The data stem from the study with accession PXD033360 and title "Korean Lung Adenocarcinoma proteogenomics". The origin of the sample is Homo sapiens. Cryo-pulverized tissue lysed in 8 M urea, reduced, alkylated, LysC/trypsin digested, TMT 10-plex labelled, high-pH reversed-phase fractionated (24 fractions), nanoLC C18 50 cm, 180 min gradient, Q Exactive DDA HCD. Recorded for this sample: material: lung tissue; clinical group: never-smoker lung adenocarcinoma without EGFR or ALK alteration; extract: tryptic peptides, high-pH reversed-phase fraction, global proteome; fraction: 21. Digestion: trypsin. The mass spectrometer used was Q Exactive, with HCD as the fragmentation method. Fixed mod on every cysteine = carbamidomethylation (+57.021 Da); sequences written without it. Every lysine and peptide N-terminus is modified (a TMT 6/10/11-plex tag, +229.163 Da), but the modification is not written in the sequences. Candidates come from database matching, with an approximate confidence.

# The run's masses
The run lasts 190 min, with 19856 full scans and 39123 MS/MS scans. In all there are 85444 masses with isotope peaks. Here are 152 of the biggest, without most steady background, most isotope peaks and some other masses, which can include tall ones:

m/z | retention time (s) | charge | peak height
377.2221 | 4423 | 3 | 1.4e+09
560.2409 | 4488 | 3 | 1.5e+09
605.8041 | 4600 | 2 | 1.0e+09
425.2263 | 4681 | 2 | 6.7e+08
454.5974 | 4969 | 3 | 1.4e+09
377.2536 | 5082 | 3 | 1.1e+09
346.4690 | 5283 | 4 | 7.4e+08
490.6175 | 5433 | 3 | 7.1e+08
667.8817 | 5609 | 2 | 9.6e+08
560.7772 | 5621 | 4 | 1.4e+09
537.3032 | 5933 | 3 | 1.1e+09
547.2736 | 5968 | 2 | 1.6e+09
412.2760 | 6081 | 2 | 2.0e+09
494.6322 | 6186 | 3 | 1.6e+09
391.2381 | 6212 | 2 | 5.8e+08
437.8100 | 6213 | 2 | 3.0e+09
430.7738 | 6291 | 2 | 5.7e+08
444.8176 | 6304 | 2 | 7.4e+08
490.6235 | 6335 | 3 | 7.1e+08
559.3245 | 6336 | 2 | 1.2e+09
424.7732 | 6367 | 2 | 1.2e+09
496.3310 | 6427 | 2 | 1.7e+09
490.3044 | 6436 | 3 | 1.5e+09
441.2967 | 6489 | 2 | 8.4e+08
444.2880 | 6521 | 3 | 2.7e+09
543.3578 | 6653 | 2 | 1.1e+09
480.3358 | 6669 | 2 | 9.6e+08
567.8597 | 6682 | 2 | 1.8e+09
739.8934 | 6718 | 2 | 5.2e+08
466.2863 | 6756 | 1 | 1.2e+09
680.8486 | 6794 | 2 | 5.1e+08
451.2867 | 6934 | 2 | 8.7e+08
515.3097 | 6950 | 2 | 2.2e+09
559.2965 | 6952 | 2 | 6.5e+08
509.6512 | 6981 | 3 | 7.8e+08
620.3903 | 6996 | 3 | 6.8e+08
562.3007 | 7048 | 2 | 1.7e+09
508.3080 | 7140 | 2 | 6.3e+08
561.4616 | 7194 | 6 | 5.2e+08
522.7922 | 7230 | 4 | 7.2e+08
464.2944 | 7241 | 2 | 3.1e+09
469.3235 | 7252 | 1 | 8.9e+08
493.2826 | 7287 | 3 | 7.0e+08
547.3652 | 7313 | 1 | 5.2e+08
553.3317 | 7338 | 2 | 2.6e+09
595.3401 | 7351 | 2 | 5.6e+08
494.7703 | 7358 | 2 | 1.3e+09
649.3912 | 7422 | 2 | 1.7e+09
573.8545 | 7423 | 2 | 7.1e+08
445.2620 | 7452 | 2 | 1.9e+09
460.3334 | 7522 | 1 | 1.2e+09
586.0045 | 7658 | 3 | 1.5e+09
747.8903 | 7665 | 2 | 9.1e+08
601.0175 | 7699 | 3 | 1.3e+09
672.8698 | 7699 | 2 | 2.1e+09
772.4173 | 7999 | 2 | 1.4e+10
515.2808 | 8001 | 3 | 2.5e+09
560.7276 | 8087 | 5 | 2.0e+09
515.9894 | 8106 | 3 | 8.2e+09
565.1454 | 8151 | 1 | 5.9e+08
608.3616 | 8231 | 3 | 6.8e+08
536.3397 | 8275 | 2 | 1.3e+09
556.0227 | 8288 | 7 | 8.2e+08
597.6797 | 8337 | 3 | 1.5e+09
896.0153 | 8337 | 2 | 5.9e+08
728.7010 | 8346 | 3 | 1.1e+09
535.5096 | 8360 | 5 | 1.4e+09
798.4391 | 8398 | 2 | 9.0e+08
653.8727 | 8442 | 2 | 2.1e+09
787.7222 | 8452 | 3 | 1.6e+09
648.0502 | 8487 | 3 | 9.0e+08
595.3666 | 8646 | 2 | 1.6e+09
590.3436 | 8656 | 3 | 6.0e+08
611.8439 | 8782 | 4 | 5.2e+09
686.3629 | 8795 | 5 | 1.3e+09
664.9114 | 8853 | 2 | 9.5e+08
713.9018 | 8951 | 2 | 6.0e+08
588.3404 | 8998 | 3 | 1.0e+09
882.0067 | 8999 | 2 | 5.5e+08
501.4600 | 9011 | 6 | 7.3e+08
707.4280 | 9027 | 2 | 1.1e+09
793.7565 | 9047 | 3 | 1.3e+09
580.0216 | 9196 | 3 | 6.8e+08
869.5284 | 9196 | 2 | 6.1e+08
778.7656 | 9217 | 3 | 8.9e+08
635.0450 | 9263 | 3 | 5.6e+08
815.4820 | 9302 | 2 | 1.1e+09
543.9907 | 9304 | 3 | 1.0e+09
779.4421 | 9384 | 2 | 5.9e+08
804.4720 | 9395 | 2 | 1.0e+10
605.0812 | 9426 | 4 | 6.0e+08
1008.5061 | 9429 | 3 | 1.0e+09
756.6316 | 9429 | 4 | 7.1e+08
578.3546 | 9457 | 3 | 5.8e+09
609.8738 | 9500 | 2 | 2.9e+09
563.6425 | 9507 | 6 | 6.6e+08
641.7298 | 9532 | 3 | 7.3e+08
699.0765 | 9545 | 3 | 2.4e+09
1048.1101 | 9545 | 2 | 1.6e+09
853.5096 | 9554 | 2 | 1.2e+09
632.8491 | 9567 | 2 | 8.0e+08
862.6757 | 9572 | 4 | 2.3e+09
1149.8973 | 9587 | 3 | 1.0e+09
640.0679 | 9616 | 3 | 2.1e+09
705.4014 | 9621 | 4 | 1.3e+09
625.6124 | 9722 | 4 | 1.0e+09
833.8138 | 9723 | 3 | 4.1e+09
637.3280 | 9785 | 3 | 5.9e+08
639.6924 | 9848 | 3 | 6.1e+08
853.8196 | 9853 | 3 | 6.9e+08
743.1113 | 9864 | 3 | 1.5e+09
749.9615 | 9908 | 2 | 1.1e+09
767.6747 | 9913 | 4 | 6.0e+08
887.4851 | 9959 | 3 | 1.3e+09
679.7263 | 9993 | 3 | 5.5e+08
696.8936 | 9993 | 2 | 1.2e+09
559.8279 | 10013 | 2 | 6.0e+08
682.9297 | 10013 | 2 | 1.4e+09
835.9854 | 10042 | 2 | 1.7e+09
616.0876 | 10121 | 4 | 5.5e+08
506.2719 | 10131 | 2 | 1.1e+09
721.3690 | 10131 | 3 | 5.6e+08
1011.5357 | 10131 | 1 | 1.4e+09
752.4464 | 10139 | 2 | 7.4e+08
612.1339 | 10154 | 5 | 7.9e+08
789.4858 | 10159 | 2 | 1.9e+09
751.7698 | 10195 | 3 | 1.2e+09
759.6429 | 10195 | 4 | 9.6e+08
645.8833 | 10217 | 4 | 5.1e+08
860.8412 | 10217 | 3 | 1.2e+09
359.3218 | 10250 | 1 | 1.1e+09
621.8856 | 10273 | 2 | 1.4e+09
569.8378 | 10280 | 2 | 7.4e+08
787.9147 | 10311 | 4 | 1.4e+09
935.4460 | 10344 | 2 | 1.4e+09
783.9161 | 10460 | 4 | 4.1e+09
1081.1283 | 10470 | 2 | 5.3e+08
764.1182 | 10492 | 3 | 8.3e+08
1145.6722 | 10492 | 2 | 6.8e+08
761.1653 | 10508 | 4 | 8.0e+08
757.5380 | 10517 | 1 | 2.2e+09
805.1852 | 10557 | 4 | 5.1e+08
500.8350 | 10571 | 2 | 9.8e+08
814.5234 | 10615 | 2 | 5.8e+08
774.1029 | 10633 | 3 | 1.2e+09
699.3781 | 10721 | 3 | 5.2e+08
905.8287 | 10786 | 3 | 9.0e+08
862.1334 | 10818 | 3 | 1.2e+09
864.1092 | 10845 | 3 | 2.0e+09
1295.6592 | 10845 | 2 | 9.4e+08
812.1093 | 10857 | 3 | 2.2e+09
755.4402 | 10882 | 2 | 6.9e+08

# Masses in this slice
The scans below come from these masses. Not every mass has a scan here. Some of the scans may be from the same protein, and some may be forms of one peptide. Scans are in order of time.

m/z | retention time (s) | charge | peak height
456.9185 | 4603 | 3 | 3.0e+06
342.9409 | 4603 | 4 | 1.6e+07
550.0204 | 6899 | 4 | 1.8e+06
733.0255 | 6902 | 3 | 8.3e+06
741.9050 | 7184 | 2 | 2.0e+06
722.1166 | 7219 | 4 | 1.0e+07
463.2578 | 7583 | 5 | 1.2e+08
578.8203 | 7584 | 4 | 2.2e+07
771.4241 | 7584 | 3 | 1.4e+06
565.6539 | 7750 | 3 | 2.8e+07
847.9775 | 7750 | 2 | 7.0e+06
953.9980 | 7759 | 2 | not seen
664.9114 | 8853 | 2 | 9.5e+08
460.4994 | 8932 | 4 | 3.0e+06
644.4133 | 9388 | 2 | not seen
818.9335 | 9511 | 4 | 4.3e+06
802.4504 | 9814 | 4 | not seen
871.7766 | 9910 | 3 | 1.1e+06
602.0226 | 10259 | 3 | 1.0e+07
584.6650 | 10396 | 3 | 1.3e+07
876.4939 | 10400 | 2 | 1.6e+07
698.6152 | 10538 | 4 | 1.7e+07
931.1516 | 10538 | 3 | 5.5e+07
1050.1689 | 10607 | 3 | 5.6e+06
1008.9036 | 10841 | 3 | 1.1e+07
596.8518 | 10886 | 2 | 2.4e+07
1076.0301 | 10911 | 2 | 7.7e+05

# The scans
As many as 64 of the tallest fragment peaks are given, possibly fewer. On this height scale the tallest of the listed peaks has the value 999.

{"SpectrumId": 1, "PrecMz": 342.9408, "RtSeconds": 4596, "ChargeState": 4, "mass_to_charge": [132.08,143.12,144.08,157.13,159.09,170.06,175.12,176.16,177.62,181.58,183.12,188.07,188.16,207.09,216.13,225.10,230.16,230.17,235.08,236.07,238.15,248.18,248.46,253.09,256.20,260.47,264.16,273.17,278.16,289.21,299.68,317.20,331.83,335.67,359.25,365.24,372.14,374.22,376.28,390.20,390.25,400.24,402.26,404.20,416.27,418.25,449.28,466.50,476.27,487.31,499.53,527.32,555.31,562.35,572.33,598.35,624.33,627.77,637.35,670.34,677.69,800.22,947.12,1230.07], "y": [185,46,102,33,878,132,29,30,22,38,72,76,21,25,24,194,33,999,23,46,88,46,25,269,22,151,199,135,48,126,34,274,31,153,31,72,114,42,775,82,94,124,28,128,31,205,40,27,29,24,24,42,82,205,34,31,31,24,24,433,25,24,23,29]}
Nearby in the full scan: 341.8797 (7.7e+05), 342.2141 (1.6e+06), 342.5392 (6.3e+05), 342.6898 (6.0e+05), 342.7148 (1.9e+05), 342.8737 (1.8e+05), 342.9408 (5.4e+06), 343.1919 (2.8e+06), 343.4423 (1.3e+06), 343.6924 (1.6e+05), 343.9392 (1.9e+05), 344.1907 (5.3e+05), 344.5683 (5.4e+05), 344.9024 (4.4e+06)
Fragment annotation: 159.09 Imm-W | 225.10 int(HD-CO) | 230.17 whole tag | 253.09 int(HD) | 273.17 y2-NH3(2+) | 278.16 b3(2+) | 289.21 a1 | 317.20 b1 | 331.83 b6(3+) | 335.67 b4(2+) | 359.25 y1-NH3 | 376.28 y1 | 390.25 a2 | 400.24 b2-H2O | 404.20 b5(2+) | 418.25 b2 | 527.32 a3 | 555.31 b3 | 562.35 y2 | 670.34 b4
Sequence: STHDHWK, probability 99%

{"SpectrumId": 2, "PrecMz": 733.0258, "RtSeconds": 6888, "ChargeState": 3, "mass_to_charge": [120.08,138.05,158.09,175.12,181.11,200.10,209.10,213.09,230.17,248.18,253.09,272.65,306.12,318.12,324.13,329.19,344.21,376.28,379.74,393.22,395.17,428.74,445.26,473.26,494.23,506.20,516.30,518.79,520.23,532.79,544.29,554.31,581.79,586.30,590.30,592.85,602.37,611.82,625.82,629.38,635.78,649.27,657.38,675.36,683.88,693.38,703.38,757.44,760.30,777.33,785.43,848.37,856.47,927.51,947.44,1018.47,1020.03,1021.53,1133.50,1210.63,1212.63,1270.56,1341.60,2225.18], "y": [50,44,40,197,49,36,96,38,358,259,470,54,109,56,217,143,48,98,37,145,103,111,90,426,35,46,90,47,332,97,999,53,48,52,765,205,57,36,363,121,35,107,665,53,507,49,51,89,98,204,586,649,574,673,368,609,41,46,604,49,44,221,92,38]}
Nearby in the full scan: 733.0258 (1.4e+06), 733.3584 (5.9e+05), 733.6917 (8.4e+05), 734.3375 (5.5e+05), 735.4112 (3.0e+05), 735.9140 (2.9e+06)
Fragment annotation: 158.09 y1-NH3 | 175.12 y1 | 181.11 int(AH-CO) | 200.10 int(QA) | 209.10 int(AH) | 230.17 whole tag | 253.09 int(HD) | 318.12 y2-NH3 | 324.13 int(AHD) | 344.21 b1 | 395.17 int(AAHD) | 445.26 a2 | 473.26 b2 | 516.30 a3 | 520.23 y4 | 532.79 b8(2+) | 544.29 b3 | 581.79 b9-NH3(2+) | 590.30 b9(2+) | 625.82 b10(2+) | 629.38 a4 | 635.78 y11(2+) | 649.27 y5 | 657.38 b4 | 675.36 b11(2+) | 757.44 a5 | 760.30 y6-NH3 | 777.33 y6 | 785.43 b5 | 848.37 y7 | 856.47 b6 | 927.51 b7 | 947.44 y8 | 1018.47 y9 | 1133.50 y10 | 1270.56 y11 | 1341.60 y12
Sequence: NEAIQAAHDAVAQEGQCR, probability 99%

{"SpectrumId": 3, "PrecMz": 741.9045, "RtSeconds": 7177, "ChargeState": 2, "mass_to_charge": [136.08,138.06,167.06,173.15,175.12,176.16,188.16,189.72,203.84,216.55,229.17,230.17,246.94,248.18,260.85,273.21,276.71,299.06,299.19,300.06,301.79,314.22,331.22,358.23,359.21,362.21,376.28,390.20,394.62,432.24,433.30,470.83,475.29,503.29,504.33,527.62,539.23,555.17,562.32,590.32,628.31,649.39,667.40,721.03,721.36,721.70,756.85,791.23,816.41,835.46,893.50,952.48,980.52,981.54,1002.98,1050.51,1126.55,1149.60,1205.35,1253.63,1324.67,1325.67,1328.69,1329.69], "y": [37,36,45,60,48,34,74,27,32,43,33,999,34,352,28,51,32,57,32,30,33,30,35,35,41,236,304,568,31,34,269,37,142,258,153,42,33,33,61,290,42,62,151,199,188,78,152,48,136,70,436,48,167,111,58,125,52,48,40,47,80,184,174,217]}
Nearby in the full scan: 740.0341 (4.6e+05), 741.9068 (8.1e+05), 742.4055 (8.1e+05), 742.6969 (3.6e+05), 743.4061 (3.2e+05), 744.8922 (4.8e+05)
Fragment annotation: 136.08 Imm-Y | 230.17 whole tag | 362.21 a1 | 376.28 y1 | 390.20 b1 | 433.30 y2 | 475.29 a2 | 503.29 b2 | 504.33 y3 | 562.32 a3 | 590.32 b3 | 649.39 y4-H2O | 667.40 y4 | 816.41 b5 | 893.50 y6 | 980.52 y7 | 1050.51 b7
Sequence: CLSPEYAGK, probability 99%

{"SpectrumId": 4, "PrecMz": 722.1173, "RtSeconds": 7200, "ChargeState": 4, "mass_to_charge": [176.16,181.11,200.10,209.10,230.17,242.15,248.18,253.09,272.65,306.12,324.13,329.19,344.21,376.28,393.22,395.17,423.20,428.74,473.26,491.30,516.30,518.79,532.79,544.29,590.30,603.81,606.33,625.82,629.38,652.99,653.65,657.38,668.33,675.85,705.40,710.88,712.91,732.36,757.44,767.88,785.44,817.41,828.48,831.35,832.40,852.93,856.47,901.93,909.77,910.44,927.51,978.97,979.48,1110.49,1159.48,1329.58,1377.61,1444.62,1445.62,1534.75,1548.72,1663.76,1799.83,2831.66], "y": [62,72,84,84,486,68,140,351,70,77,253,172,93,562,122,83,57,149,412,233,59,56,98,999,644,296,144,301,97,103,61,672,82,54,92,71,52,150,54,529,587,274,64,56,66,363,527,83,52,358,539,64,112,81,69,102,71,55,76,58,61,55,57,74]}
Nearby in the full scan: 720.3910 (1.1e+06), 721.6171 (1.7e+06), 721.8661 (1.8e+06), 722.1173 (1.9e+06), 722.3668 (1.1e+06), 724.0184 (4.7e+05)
Fragment annotation: 181.11 int(AH-CO) | 200.10 int(QA) | 209.10 int(AH) | 230.17 whole tag | 242.15 int(IQ) | 253.09 int(HD) | 324.13 int(AHD) | 344.21 b1 | 376.28 y1 | 395.17 int(AAHD) | 423.20 int(HDAV) | 473.26 b2 | 491.30 y2 | 516.30 a3 | 532.79 b8(2+) | 544.29 b3 | 590.30 b9(2+) | 603.81 y8(2+) | 606.33 y3 | 625.82 b10(2+) | 629.38 a4 | 652.99 y15(3+) | 657.38 b4 | 668.33 y9(2+) | 705.40 y4 | 710.88 b12(2+) | 732.36 y10(2+) | 757.44 a5 | 767.88 y11(2+) | 785.44 b5 | 817.41 y12(2+) | 828.48 a6 | 852.93 y13(2+) | 856.47 b6 | 901.93 y14-NH3(2+) | 910.44 y14(2+) | 927.51 b7 | 978.97 y15(2+) | 979.48 y15(2+) M+1 | 1534.75 y11
Sequence: NEAIQAAHDAVAQEGQCRVDDK isolated at M+2, probability 99%

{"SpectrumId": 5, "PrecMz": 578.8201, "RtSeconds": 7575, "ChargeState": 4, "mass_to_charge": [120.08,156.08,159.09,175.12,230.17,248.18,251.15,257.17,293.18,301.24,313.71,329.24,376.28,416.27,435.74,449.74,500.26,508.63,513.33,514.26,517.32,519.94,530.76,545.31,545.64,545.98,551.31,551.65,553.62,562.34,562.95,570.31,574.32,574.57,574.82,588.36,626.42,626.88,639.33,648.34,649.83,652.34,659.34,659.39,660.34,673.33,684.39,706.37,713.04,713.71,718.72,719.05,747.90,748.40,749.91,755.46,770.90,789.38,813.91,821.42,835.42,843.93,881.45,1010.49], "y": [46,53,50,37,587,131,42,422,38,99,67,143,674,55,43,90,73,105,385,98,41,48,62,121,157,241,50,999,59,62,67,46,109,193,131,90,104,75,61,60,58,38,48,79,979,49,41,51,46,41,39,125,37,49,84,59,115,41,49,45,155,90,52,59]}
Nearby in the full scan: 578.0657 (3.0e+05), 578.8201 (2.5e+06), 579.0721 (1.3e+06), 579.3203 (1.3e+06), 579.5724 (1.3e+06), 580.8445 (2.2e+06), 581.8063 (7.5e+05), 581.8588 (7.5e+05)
Fragment annotation: 230.17 whole tag | 251.15 int(LH) | 257.17 y2(2+) | 301.24 a1 | 313.71 y3(2+) | 329.24 b1 | 376.28 y1 | 416.27 b2 | 508.63 y10(3+) | 513.33 y2 | 517.32 a3 | 519.94 b11(3+) | 530.76 b7(2+) | 545.31 b3 | 551.65 y11(3+) | 562.95 b12(3+) | 574.32 p-H2O(4+) | 574.57 p-NH3(4+) | 574.82 p-NH3(4+) M+1 | 626.42 y3 | 626.88 y8(2+) | 649.83 b9-NH3(2+) | 660.34 b4 | 684.39 y9(2+) | 706.37 b10-NH3(2+) | 755.46 y4 | 770.90 b11-NH3(2+) | 789.38 b5 | 835.42 b12-NH3(2+) | 843.93 b12(2+)
Sequence: VSEDERDRVLEELHK, probability 99%

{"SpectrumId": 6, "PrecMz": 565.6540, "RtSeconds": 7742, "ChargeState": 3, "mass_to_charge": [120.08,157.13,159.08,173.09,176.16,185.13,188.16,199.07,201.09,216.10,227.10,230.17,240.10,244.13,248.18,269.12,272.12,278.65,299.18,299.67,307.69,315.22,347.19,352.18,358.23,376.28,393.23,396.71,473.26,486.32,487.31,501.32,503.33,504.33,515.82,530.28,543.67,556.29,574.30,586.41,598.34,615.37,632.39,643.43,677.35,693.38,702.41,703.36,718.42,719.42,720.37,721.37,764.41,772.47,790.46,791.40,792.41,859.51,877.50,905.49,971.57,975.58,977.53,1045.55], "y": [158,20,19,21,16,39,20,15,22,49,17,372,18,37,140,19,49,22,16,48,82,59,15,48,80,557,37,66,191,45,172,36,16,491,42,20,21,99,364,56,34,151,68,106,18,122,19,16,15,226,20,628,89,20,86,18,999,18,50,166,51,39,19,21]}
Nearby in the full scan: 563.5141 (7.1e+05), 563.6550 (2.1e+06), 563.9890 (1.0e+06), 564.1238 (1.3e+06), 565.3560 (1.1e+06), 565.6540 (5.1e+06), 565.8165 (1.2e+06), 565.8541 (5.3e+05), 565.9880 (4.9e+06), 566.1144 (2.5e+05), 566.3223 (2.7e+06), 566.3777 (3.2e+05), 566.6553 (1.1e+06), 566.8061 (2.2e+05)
Fragment annotation: 120.08 Imm-F | 157.13 int(AL-CO) | 159.08 int(AS) | 185.13 int(AL) | 216.10 int(SQ) | 230.17 whole tag | 358.23 b1 | 376.28 y1 | 473.26 b2 | 486.32 y2-H2O | 487.31 y2-NH3 | 504.33 y2 | 556.29 b3-H2O | 574.30 b3 | 615.37 y3-NH3 | 632.39 y3 | 693.38 a4 | 703.36 b4-H2O | 719.42 y4 | 721.37 b4 | 764.41 a5 | 790.46 y5 | 792.41 b5 | 877.50 a6 | 905.49 b6 | 1045.55 b8-H2O
Sequence: QDTFALASQQK, probability 99%

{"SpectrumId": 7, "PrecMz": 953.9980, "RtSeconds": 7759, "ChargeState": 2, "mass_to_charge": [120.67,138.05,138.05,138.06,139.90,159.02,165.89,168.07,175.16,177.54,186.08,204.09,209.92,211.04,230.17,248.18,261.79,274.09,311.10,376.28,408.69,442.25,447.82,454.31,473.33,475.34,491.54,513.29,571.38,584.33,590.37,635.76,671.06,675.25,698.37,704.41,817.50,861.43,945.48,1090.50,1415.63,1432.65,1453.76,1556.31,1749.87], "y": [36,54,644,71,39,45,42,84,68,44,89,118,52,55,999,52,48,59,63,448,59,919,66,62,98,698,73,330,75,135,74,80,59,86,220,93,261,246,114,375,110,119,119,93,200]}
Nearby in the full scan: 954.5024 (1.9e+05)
Fragment annotation: 230.17 whole tag | 376.28 y1 | 442.25 b2 | 475.34 y2 | 513.29 b3 | 584.33 b4 | 590.37 y3 | 698.37 b5 | 704.41 y4 | 817.50 y5 | 861.43 b6 | 945.48 p-NH3(2+) | 1090.50 b8 | 1415.63 b11-NH3 | 1432.65 b11
Sequence: PDAANYNDINDVK, probability 99%

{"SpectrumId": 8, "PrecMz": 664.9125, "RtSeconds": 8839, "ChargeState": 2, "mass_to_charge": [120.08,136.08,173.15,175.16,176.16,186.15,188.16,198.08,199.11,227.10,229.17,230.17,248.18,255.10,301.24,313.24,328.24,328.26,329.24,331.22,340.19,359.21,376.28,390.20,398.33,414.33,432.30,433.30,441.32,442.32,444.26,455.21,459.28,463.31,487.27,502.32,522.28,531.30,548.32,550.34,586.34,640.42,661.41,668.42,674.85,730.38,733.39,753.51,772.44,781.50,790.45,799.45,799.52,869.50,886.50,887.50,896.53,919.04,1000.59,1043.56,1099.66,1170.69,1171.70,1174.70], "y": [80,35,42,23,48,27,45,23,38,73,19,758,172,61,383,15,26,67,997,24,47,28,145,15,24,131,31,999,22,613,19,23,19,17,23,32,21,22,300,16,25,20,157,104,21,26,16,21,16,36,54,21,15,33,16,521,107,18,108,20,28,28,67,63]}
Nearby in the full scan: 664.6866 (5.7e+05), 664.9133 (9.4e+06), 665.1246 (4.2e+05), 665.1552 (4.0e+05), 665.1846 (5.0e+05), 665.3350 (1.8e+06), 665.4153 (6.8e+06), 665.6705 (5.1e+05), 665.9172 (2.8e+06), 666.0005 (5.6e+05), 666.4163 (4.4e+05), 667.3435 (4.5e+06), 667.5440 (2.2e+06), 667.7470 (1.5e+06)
Fragment annotation: none made
Sequence: none found

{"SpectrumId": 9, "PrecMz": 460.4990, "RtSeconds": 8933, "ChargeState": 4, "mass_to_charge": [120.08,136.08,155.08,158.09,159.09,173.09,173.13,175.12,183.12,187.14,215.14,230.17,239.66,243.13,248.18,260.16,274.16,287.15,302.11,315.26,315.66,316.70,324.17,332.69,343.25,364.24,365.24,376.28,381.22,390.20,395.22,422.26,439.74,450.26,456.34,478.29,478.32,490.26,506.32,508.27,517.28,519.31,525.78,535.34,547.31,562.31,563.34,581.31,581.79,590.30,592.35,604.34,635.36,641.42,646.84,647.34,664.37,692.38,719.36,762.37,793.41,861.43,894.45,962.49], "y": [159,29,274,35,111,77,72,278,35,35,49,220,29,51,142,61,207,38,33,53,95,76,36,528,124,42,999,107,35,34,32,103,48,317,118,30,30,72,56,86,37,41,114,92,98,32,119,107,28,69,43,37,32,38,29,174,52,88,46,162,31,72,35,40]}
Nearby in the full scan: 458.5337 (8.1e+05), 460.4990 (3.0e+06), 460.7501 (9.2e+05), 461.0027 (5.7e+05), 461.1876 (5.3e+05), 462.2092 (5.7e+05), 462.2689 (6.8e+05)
Fragment annotation: 120.08 Imm-F | 136.08 Imm-Y | 158.09 y1-NH3 | 159.09 Imm-W | 175.12 y1 | 230.17 whole tag | 324.17 y4-NH3(2+) | 332.69 y4(2+) | 390.20 y5(2+) | 439.74 y6(2+) | 478.29 y3 | 490.26 y7(2+) | 519.31 a3 | 525.78 y8(2+) | 547.31 b3 | 590.30 y9(2+) | 646.84 y10(2+) | 647.34 y4-NH3 | 664.37 y4 | 719.36 y11-H2O(2+) | 762.37 y5-NH3 | 861.43 y6-NH3 | 962.49 y7-NH3
Sequence: PGYLEATVDWFRR, probability 99%

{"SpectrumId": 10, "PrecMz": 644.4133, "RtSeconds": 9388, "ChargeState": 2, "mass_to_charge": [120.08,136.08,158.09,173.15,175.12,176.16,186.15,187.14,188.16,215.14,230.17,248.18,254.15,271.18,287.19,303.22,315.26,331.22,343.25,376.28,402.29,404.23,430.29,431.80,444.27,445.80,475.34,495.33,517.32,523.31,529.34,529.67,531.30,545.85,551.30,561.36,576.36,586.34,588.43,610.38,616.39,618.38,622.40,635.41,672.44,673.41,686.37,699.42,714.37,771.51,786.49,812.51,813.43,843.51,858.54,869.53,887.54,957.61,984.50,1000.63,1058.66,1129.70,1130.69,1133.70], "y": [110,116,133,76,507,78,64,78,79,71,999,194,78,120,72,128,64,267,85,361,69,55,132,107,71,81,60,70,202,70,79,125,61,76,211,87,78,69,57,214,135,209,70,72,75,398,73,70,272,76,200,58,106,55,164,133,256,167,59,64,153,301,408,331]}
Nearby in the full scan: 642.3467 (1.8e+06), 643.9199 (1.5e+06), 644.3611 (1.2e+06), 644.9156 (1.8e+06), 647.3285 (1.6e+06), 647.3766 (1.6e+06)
Fragment annotation: 158.09 y1-NH3 | 175.12 y1 | 230.17 whole tag | 271.18 y2-NH3 | 303.22 a1 | 331.22 b1 | 402.29 a2 | 430.29 b2 | 517.32 b3 | 616.39 b4 | 635.41 p-H2O(2+) | 672.44 y6 | 673.41 b5 | 771.51 y7 | 786.49 b6 | 858.54 y8 | 869.53 b7-H2O | 887.54 b7 | 957.61 y9 | 1000.63 b8
Sequence: TVSVGLTLLR, probability 99%

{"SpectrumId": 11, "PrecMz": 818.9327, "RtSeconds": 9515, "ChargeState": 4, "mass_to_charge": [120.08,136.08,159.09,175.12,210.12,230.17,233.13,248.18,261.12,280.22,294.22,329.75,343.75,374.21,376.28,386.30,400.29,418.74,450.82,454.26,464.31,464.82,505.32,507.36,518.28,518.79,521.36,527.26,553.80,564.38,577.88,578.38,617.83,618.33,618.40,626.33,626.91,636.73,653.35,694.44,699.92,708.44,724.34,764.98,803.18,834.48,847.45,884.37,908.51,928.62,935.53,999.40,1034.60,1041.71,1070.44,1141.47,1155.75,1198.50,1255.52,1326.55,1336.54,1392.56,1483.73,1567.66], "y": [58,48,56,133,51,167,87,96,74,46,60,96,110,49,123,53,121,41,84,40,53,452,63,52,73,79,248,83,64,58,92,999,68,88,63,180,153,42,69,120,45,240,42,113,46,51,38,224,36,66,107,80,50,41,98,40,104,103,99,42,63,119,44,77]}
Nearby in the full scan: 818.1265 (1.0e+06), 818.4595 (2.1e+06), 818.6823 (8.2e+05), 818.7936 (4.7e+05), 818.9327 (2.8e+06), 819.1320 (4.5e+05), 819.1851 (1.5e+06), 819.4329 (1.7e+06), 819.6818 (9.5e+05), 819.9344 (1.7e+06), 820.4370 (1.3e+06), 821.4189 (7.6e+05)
Fragment annotation: 120.08 Imm-F | 136.08 Imm-Y | 159.09 Imm-W | 175.12 y1 | 230.17 whole tag | 233.13 int(PY-CO) | 261.12 int(PY) | 294.22 b1(2+) | 343.75 b2(2+) | 374.21 int(PYL) | 400.29 b3(2+) | 464.82 b4(2+) | 521.36 b5(2+) | 578.38 b6(2+) | 626.91 b7(2+) | 699.92 b8-NH3(2+) | 708.44 b8(2+) | 724.34 y5 | 764.98 b9(2+) | 884.37 y6 | 928.62 b4 | 999.40 y7 | 1041.71 b5 | 1070.44 y8 | 1141.47 y9 | 1155.75 b6 | 1198.50 y10 | 1255.52 y11 | 1326.55 y12 | 1567.66 y15-CH4SO
Sequence: KVIEINPYLLGTM[+15.9949]AGGAADCSFWER, probability 90%

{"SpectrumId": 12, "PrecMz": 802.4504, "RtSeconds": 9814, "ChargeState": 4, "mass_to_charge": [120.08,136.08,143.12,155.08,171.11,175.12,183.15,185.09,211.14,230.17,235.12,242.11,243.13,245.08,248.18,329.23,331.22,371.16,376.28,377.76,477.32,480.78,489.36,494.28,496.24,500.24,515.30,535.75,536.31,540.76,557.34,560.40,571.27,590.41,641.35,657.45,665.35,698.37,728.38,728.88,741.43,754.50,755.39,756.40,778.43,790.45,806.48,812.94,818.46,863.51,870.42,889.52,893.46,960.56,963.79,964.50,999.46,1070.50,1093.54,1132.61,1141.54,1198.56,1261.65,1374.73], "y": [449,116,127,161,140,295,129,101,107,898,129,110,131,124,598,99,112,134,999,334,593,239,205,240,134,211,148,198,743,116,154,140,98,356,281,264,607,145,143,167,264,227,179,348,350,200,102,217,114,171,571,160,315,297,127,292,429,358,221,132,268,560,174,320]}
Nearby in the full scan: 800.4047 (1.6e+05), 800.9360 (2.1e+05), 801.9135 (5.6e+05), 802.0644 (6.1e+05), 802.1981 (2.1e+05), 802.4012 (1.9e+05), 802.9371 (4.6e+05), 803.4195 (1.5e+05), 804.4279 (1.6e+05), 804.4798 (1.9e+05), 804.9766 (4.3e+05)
Fragment annotation: 230.17 whole tag | 242.11 int(PGS) | 371.16 int(PGSE) | 376.28 y1 | 477.32 y2 | 480.78 y7(2+) | 590.41 y3 | 756.40 b12(2+) | 790.45 b6 | 806.48 y5 | 812.94 b13(2+) | 863.51 y6 | 889.52 b7 | 960.56 y7 | 1132.61 b9 | 1261.65 b10 | 1374.73 b11
Sequence: LTTTSGVQDELHLPLNSPLPGSELTK isolated at M+1, probability 95%

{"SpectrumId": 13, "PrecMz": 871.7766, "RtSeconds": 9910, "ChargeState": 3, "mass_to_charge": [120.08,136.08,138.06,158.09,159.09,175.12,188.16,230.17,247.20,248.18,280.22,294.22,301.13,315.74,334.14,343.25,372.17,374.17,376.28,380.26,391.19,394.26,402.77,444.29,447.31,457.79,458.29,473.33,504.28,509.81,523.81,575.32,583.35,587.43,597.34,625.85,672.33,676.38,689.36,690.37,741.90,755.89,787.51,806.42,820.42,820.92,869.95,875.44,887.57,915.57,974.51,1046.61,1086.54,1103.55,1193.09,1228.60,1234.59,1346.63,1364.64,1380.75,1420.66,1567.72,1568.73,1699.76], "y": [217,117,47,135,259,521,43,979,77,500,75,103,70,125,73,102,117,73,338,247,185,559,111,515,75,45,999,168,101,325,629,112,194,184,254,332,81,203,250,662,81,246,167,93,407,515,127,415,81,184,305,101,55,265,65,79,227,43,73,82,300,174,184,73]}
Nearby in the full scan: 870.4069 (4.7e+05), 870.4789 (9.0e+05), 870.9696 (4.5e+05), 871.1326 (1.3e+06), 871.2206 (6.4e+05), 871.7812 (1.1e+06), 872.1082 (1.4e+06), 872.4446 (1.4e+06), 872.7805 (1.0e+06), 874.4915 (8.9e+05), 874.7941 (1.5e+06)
Fragment annotation: 120.08 Imm-F | 158.09 y1-NH3 | 159.09 Imm-W | 175.12 y1 | 230.17 whole tag | 294.22 b1(2+) | 301.13 int(WN) | 334.14 int(FGE) | 372.17 int(WNA) | 374.17 y3-NH3 | 391.19 y3 | 394.26 b3(2+) | 458.29 b4(2+) | 504.28 y4 | 523.81 b5(2+) | 575.32 y5 | 587.43 b1 | 597.34 b6(2+) | 625.85 b7(2+) | 672.33 y6-NH3 | 689.36 y6 | 690.37 b8(2+) | 755.89 b9(2+) | 787.51 b3 | 820.42 b10(2+) | 820.92 b10(2+) M+1 | 869.95 b11(2+) | 875.44 y7 | 887.57 a4 | 915.57 b4 | 974.51 y8 | 1046.61 b5 | 1103.55 y9 | 1234.59 y10 | 1420.66 y12 | 1567.72 y13 | 1568.73 y13 M+1
Sequence: KAEQMFGEMEVWNAISER, probability 99%

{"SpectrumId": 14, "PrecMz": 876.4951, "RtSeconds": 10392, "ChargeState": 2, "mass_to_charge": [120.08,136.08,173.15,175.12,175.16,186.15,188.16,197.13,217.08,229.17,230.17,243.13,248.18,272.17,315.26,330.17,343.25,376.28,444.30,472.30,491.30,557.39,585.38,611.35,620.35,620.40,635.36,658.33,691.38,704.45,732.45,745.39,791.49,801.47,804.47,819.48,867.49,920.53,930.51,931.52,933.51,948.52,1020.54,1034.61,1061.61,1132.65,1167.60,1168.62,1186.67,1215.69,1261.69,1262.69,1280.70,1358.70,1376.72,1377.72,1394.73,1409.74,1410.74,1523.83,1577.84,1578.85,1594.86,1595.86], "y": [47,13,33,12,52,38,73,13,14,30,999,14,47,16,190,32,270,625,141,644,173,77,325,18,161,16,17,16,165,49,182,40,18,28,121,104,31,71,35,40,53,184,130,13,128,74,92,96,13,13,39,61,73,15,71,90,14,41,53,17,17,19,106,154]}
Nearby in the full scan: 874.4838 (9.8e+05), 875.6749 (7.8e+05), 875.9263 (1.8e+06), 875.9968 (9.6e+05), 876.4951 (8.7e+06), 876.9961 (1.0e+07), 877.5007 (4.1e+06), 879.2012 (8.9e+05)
Fragment annotation: 120.08 Imm-F | 217.08 int(SE) | 230.17 whole tag | 243.13 int(EL) | 315.26 a1 | 330.17 int(SEL) | 343.25 b1 | 376.28 y1 | 444.30 a2 | 472.30 b2 | 491.30 y2 | 557.39 a3 | 585.38 b3 | 620.35 y3 | 691.38 y4 | 704.45 a4 | 732.45 b4 | 791.49 a5 | 801.47 b5-H2O | 804.47 y5 | 819.48 b5 | 867.49 p-H2O(2+) | 920.53 a6 | 930.51 b6-H2O | 931.52 b6-H2O M+1 | 933.51 y6 | 948.52 b6 | 1020.54 y7 | 1061.61 b7 | 1132.65 b8 | 1167.60 y8 | 1168.62 y8 M+1 | 1261.69 b9 | 1262.69 y9-H2O | 1280.70 y9 | 1358.70 b10-H2O | 1376.72 b10 | 1377.72 b10 M+1 | 1409.74 y10 | 1410.74 y10 M+1
Sequence: LELFSELAEDK, probability 99%

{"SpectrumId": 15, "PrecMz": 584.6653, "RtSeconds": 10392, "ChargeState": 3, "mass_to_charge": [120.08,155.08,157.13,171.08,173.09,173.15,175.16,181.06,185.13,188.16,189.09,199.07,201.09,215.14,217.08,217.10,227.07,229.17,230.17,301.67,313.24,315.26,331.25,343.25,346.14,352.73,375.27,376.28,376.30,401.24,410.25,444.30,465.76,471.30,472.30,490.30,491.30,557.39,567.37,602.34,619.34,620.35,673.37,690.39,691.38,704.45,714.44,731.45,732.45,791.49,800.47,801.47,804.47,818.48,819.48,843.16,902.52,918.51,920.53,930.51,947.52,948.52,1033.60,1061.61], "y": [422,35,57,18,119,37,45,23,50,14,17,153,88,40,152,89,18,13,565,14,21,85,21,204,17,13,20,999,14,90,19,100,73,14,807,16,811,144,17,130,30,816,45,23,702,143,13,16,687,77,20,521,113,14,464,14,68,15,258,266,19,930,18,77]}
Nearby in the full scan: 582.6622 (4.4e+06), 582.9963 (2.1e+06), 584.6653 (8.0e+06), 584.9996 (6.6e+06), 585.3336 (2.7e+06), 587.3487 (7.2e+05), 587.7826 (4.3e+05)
Same neutral mass as scan 14, in a different charge state and at about the same time. The peaks in common include that scan's b5, b6, b7, y1, y2, y3, y4 and y5.
Fragment annotation: 120.08 Imm-F | 157.13 int(LA-CO) | 173.09 int(AE-CO) | 185.13 int(LA) | 189.09 int(SE-CO) | 199.07 int(SE-H2O) | 201.09 int(AE) | 217.08 int(SE) | 230.17 whole tag | 301.67 y3-H2O(2+) | 315.26 a1 | 343.25 b1 | 376.28 y1 | 444.30 a2 | 472.30 b2 | 491.30 y2 | 557.39 a3 | 567.37 b3-H2O | 602.34 y3-H2O | 620.35 y3 | 673.37 y4-H2O | 691.38 y4 | 704.45 a4 | 714.44 b4-H2O | 732.45 b4 | 791.49 a5 | 801.47 b5-H2O | 804.47 y5 | 819.48 b5 | 920.53 a6 | 930.51 b6-H2O | 948.52 b6 | 1061.61 b7
Sequence: LELFSELAEDK, probability 99%

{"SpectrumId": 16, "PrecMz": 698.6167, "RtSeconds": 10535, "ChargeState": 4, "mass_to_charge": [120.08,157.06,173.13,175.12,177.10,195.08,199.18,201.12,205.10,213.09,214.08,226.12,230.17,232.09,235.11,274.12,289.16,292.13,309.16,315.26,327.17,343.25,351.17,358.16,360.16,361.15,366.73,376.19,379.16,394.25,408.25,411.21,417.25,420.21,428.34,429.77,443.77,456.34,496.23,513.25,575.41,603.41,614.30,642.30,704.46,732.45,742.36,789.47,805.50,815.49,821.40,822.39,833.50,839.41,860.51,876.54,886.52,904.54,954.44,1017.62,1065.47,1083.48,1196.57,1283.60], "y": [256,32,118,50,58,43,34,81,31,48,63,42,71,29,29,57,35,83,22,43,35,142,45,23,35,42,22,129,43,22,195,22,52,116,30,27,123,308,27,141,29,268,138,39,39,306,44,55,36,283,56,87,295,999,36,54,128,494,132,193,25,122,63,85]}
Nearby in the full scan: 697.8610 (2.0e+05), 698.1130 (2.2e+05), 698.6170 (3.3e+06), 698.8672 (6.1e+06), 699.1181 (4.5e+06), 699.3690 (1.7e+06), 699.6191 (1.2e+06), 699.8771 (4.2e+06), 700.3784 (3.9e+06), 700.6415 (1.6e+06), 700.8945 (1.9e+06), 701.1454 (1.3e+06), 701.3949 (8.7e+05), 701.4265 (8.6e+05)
Fragment annotation: 120.08 Imm-F | 173.13 int(LS-CO) | 175.12 y1 | 177.10 int(GF-CO) | 201.12 int(LS) | 205.10 int(GF) | 213.09 int(DP) | 214.08 int(SSG-H2O) | 226.12 int(PQ) | 230.17 whole tag | 232.09 int(SSG) | 235.11 int(FS) | 274.12 int(SGF-H2O) | 289.16 y2 | 292.13 int(SGF) | 309.16 int(PQT-H2O) | 315.26 a1 | 327.17 int(PQT) | 343.25 b1 | 358.16 int(LED) | 376.19 y3 | 379.16 int(SSGF) | 411.21 y7-H2O(2+) | 420.21 y7(2+) | 428.34 a2 | 456.34 b2 | 496.23 y4-NH3 | 513.25 y4 | 575.41 a3 | 603.41 b3 | 614.30 y5 | 642.30 y11(2+) | 704.46 a4 | 732.45 b4 | 742.36 y6 | 805.50 a5 | 815.49 b5-H2O | 821.40 y7-H2O | 822.39 y7-NH3 | 833.50 b5 | 839.41 y7 | 876.54 a6 | 886.52 b6-H2O | 904.54 b6 | 954.44 y8 | 1017.62 b7 | 1065.47 y9-H2O | 1083.48 y9 | 1196.57 y10 | 1283.60 y11
Sequence: LLFETALLSSGFSLEDPQTHSNR, probability 99%

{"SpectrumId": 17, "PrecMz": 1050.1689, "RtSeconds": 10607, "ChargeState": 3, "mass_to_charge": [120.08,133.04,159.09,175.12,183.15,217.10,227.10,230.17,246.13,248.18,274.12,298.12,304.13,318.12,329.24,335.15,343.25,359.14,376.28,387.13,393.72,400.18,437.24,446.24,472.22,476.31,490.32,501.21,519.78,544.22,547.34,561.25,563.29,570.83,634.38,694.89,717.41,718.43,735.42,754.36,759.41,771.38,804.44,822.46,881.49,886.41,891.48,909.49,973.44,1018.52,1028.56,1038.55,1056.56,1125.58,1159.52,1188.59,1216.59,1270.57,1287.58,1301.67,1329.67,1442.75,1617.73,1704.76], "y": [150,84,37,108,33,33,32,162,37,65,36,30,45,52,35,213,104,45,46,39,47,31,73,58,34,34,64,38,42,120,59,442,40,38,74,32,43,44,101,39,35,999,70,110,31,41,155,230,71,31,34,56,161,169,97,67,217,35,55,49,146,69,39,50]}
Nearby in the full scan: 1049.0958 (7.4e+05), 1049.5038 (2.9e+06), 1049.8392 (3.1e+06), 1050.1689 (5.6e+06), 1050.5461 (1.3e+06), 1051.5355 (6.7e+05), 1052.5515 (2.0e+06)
Fragment annotation: 120.08 Imm-F | 133.04 Imm-C(cam) | 159.09 Imm-W | 175.12 y1 | 227.10 int(PE) | 230.17 whole tag | 246.13 int(CL-CO) | 274.12 int(CL) | 318.12 y2-NH3 | 335.15 y2 | 343.25 b1 | 387.13 int(PEC) | 437.24 int(PLPE) | 490.32 b2 | 544.22 y4-NH3 | 547.34 b3 | 561.25 y4 | 634.38 b4 | 717.41 b5-H2O | 735.42 b5 | 754.36 y6-NH3 | 771.38 y6 | 804.44 b6-H2O | 822.46 b6 | 881.49 a7 | 886.41 y7 | 891.48 b7-H2O | 909.49 b7 | 973.44 y8 | 1028.56 a8 | 1038.55 b8-H2O | 1056.56 b8 | 1159.52 y9 | 1188.59 a9 | 1216.59 b9 | 1287.58 y10 | 1301.67 a10 | 1329.67 b10 | 1442.75 b11 | 1617.73 y14 | 1704.76 y15
Sequence: LFGSTSSFCLISGSSVQWSDPLPECR isolated at M+2, probability 90%

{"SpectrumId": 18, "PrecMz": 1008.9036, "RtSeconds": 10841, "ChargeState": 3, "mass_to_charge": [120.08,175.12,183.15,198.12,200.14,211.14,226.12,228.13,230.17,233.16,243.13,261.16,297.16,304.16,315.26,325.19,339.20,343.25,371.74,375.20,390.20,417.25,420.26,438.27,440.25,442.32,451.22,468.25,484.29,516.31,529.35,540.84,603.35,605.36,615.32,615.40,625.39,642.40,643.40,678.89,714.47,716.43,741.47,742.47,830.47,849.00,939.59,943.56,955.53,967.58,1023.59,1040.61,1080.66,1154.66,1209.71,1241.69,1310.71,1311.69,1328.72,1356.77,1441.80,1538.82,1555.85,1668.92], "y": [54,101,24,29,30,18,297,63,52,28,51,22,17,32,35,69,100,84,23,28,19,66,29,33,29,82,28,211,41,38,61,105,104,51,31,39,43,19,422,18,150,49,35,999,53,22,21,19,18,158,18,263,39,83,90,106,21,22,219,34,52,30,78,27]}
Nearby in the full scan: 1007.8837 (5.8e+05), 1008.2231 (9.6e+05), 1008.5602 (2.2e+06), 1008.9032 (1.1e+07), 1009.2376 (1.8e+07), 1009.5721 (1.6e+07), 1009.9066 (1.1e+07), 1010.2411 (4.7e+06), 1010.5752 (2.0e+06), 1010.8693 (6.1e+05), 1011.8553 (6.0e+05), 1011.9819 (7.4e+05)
Fragment annotation: 120.08 Imm-F | 175.12 y1 | 183.15 int(PL-CO) | 198.12 int(PQ-CO) | 200.14 int(LN-CO) | 211.14 int(PL) | 226.12 int(PQ) | 228.13 int(LN) | 230.17 whole tag | 233.16 int(FL-CO) | 243.13 int(LE) | 261.16 int(FL) | 304.16 y2 | 315.26 a1 | 325.19 int(VPQ) | 339.20 int(PQL) | 343.25 b1 | 375.20 int(FLN) | 390.20 int(LEF) | 417.25 y3 | 438.27 int(VPQL) | 442.32 b2 | 468.25 int(PQLE) | 516.31 y4 | 529.35 b3 | 603.35 y5 | 615.32 int(PQLEF) | 615.40 a4 | 625.39 b4-H2O | 643.40 b4 | 714.47 a5 | 716.43 y6 | 742.47 b5 | 830.47 y7 | 939.59 a7 | 943.56 y8 | 967.58 b7 | 1023.59 y9-NH3 | 1040.61 y9 | 1080.66 b8 | 1154.66 y10 | 1209.71 b9 | 1241.69 y11 | 1310.71 y12-H2O | 1311.69 y12-NH3 | 1328.72 y12 | 1356.77 b10 | 1441.80 y13 | 1538.82 y14-NH3 | 1555.85 y14 | 1668.92 y15
Sequence: IVSNVPQLEFLNLSSNPLNLSVLER, probability 99%

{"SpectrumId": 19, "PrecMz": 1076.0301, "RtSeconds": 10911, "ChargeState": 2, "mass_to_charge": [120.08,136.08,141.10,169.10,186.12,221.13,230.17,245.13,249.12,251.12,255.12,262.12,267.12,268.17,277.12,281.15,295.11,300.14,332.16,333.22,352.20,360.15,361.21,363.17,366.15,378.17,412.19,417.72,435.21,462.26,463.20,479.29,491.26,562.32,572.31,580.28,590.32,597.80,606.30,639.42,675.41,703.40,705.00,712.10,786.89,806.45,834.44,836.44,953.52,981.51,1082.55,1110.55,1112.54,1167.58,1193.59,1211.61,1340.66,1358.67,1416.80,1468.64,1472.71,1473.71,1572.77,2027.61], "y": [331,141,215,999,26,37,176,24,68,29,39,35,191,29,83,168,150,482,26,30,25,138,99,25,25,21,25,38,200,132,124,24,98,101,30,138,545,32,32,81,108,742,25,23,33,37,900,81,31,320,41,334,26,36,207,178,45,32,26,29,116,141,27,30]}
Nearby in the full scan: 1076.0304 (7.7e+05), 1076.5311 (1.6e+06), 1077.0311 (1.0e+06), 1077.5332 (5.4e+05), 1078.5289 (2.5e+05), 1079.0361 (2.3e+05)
Fragment annotation: 120.08 Imm-F | 136.08 Imm-Y | 141.10 int(PA-CO) | 169.10 int(PA) | 221.13 int(TF-CO) | 230.17 whole tag | 249.12 int(TF) | 262.12 int(FN) | 267.12 int(MY-CO) | 268.17 int(VPA) | 277.12 int(FE) | 281.15 y2 | 295.11 int(MY) | 300.14 int(PAM) | 333.22 a1 | 360.15 int(FET-H2O) | 361.21 b1 | 363.17 int(TFN) | 366.15 int(AMY) | 378.17 int(FET) | 412.19 y3 | 462.26 b2 | 463.20 int(PAMY) | 562.32 a3 | 572.31 b3-H2O | 580.28 y5 | 590.32 b3 | 675.41 a4 | 703.40 b4 | 806.45 a5 | 834.44 b5 | 953.52 a6 | 981.51 b6 | 1110.55 b7 | 1193.59 b8-H2O | 1211.61 b8 | 1340.66 b9-H2O | 1358.67 b9 | 1472.71 b10 | 1473.71 b10 M+1
Sequence: MTQIMFETFNVPAMYV, probability 99%

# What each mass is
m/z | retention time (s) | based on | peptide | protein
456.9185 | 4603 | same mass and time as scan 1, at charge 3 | STHDHWK | PPA1
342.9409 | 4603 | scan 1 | STHDHWK | PPA1
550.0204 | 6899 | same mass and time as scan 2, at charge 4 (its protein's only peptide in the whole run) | NEAIQAAHDAVAQEGQCR | UCHL1 (rests on one peptide)
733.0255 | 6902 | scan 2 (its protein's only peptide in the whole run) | NEAIQAAHDAVAQEGQCR | UCHL1 (rests on one peptide)
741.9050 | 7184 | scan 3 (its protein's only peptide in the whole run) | CLSPEYAGK | LEMD3 (rests on one peptide)
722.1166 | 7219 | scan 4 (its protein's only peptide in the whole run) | NEAIQAAHDAVAQEGQCRVDDK isolated at M+2 | UCHL1 (rests on one peptide)
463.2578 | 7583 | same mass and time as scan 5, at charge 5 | VSEDERDRVLEELHK | TPM1
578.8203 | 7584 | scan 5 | VSEDERDRVLEELHK | TPM1
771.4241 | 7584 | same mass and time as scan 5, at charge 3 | VSEDERDRVLEELHK | TPM1
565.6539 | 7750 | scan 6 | QDTFALASQQK | ACAA1
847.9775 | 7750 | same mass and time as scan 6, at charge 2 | QDTFALASQQK | ACAA1
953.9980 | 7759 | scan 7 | PDAANYNDINDVK | PPA1
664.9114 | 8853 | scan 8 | unknown | -
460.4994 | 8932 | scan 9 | PGYLEATVDWFRR | PPA1
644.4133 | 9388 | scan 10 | TVSVGLTLLR | NUP210
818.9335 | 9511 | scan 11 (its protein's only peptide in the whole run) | KVIEINPYLLGTM[+15.9949]AGGAADCSFWER | PSMB5 (rests on one peptide)
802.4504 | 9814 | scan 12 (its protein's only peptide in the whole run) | LTTTSGVQDELHLPLNSPLPGSELTK isolated at M+1 | INTS6 (rests on one peptide)
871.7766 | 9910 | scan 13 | KAEQMFGEMEVWNAISER | PRPF40A
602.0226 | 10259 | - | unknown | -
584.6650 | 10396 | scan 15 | LELFSELAEDK | HSP90AB1
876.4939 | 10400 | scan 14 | LELFSELAEDK | HSP90AB1
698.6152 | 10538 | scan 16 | LLFETALLSSGFSLEDPQTHSNR | HSP90AB1
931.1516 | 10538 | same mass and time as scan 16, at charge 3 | LLFETALLSSGFSLEDPQTHSNR | HSP90AB1
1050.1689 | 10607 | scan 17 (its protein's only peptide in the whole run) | LFGSTSSFCLISGSSVQWSDPLPECR isolated at M+2 | CD55 (rests on one peptide)
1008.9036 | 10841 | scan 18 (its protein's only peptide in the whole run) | IVSNVPQLEFLNLSSNPLNLSVLER | TBCEL (rests on one peptide)
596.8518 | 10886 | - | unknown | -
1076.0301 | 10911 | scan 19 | MTQIMFETFNVPAMYV | ACTC1 (or a close relative)

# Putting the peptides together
- Scans 1, 7 and 9: 3 peptides of Inorganic pyrophosphatase (PPA1, Q15181). These scans cover residues 164-176, 180-192 and 222-228 of its 289 residues.
- Scans 2 and 4: 2 peptides of Ubiquitin carboxyl-terminal hydrolase isozyme L1 (UCHL1, P09936). These scans cover residues 136-157 of its 223 residues.
- Scans 14, 15 and 16: 2 peptides of Heat shock protein HSP 90-beta (HSP90AB1, P08238). These scans cover residues 413-423 and 657-679 of its 724 residues.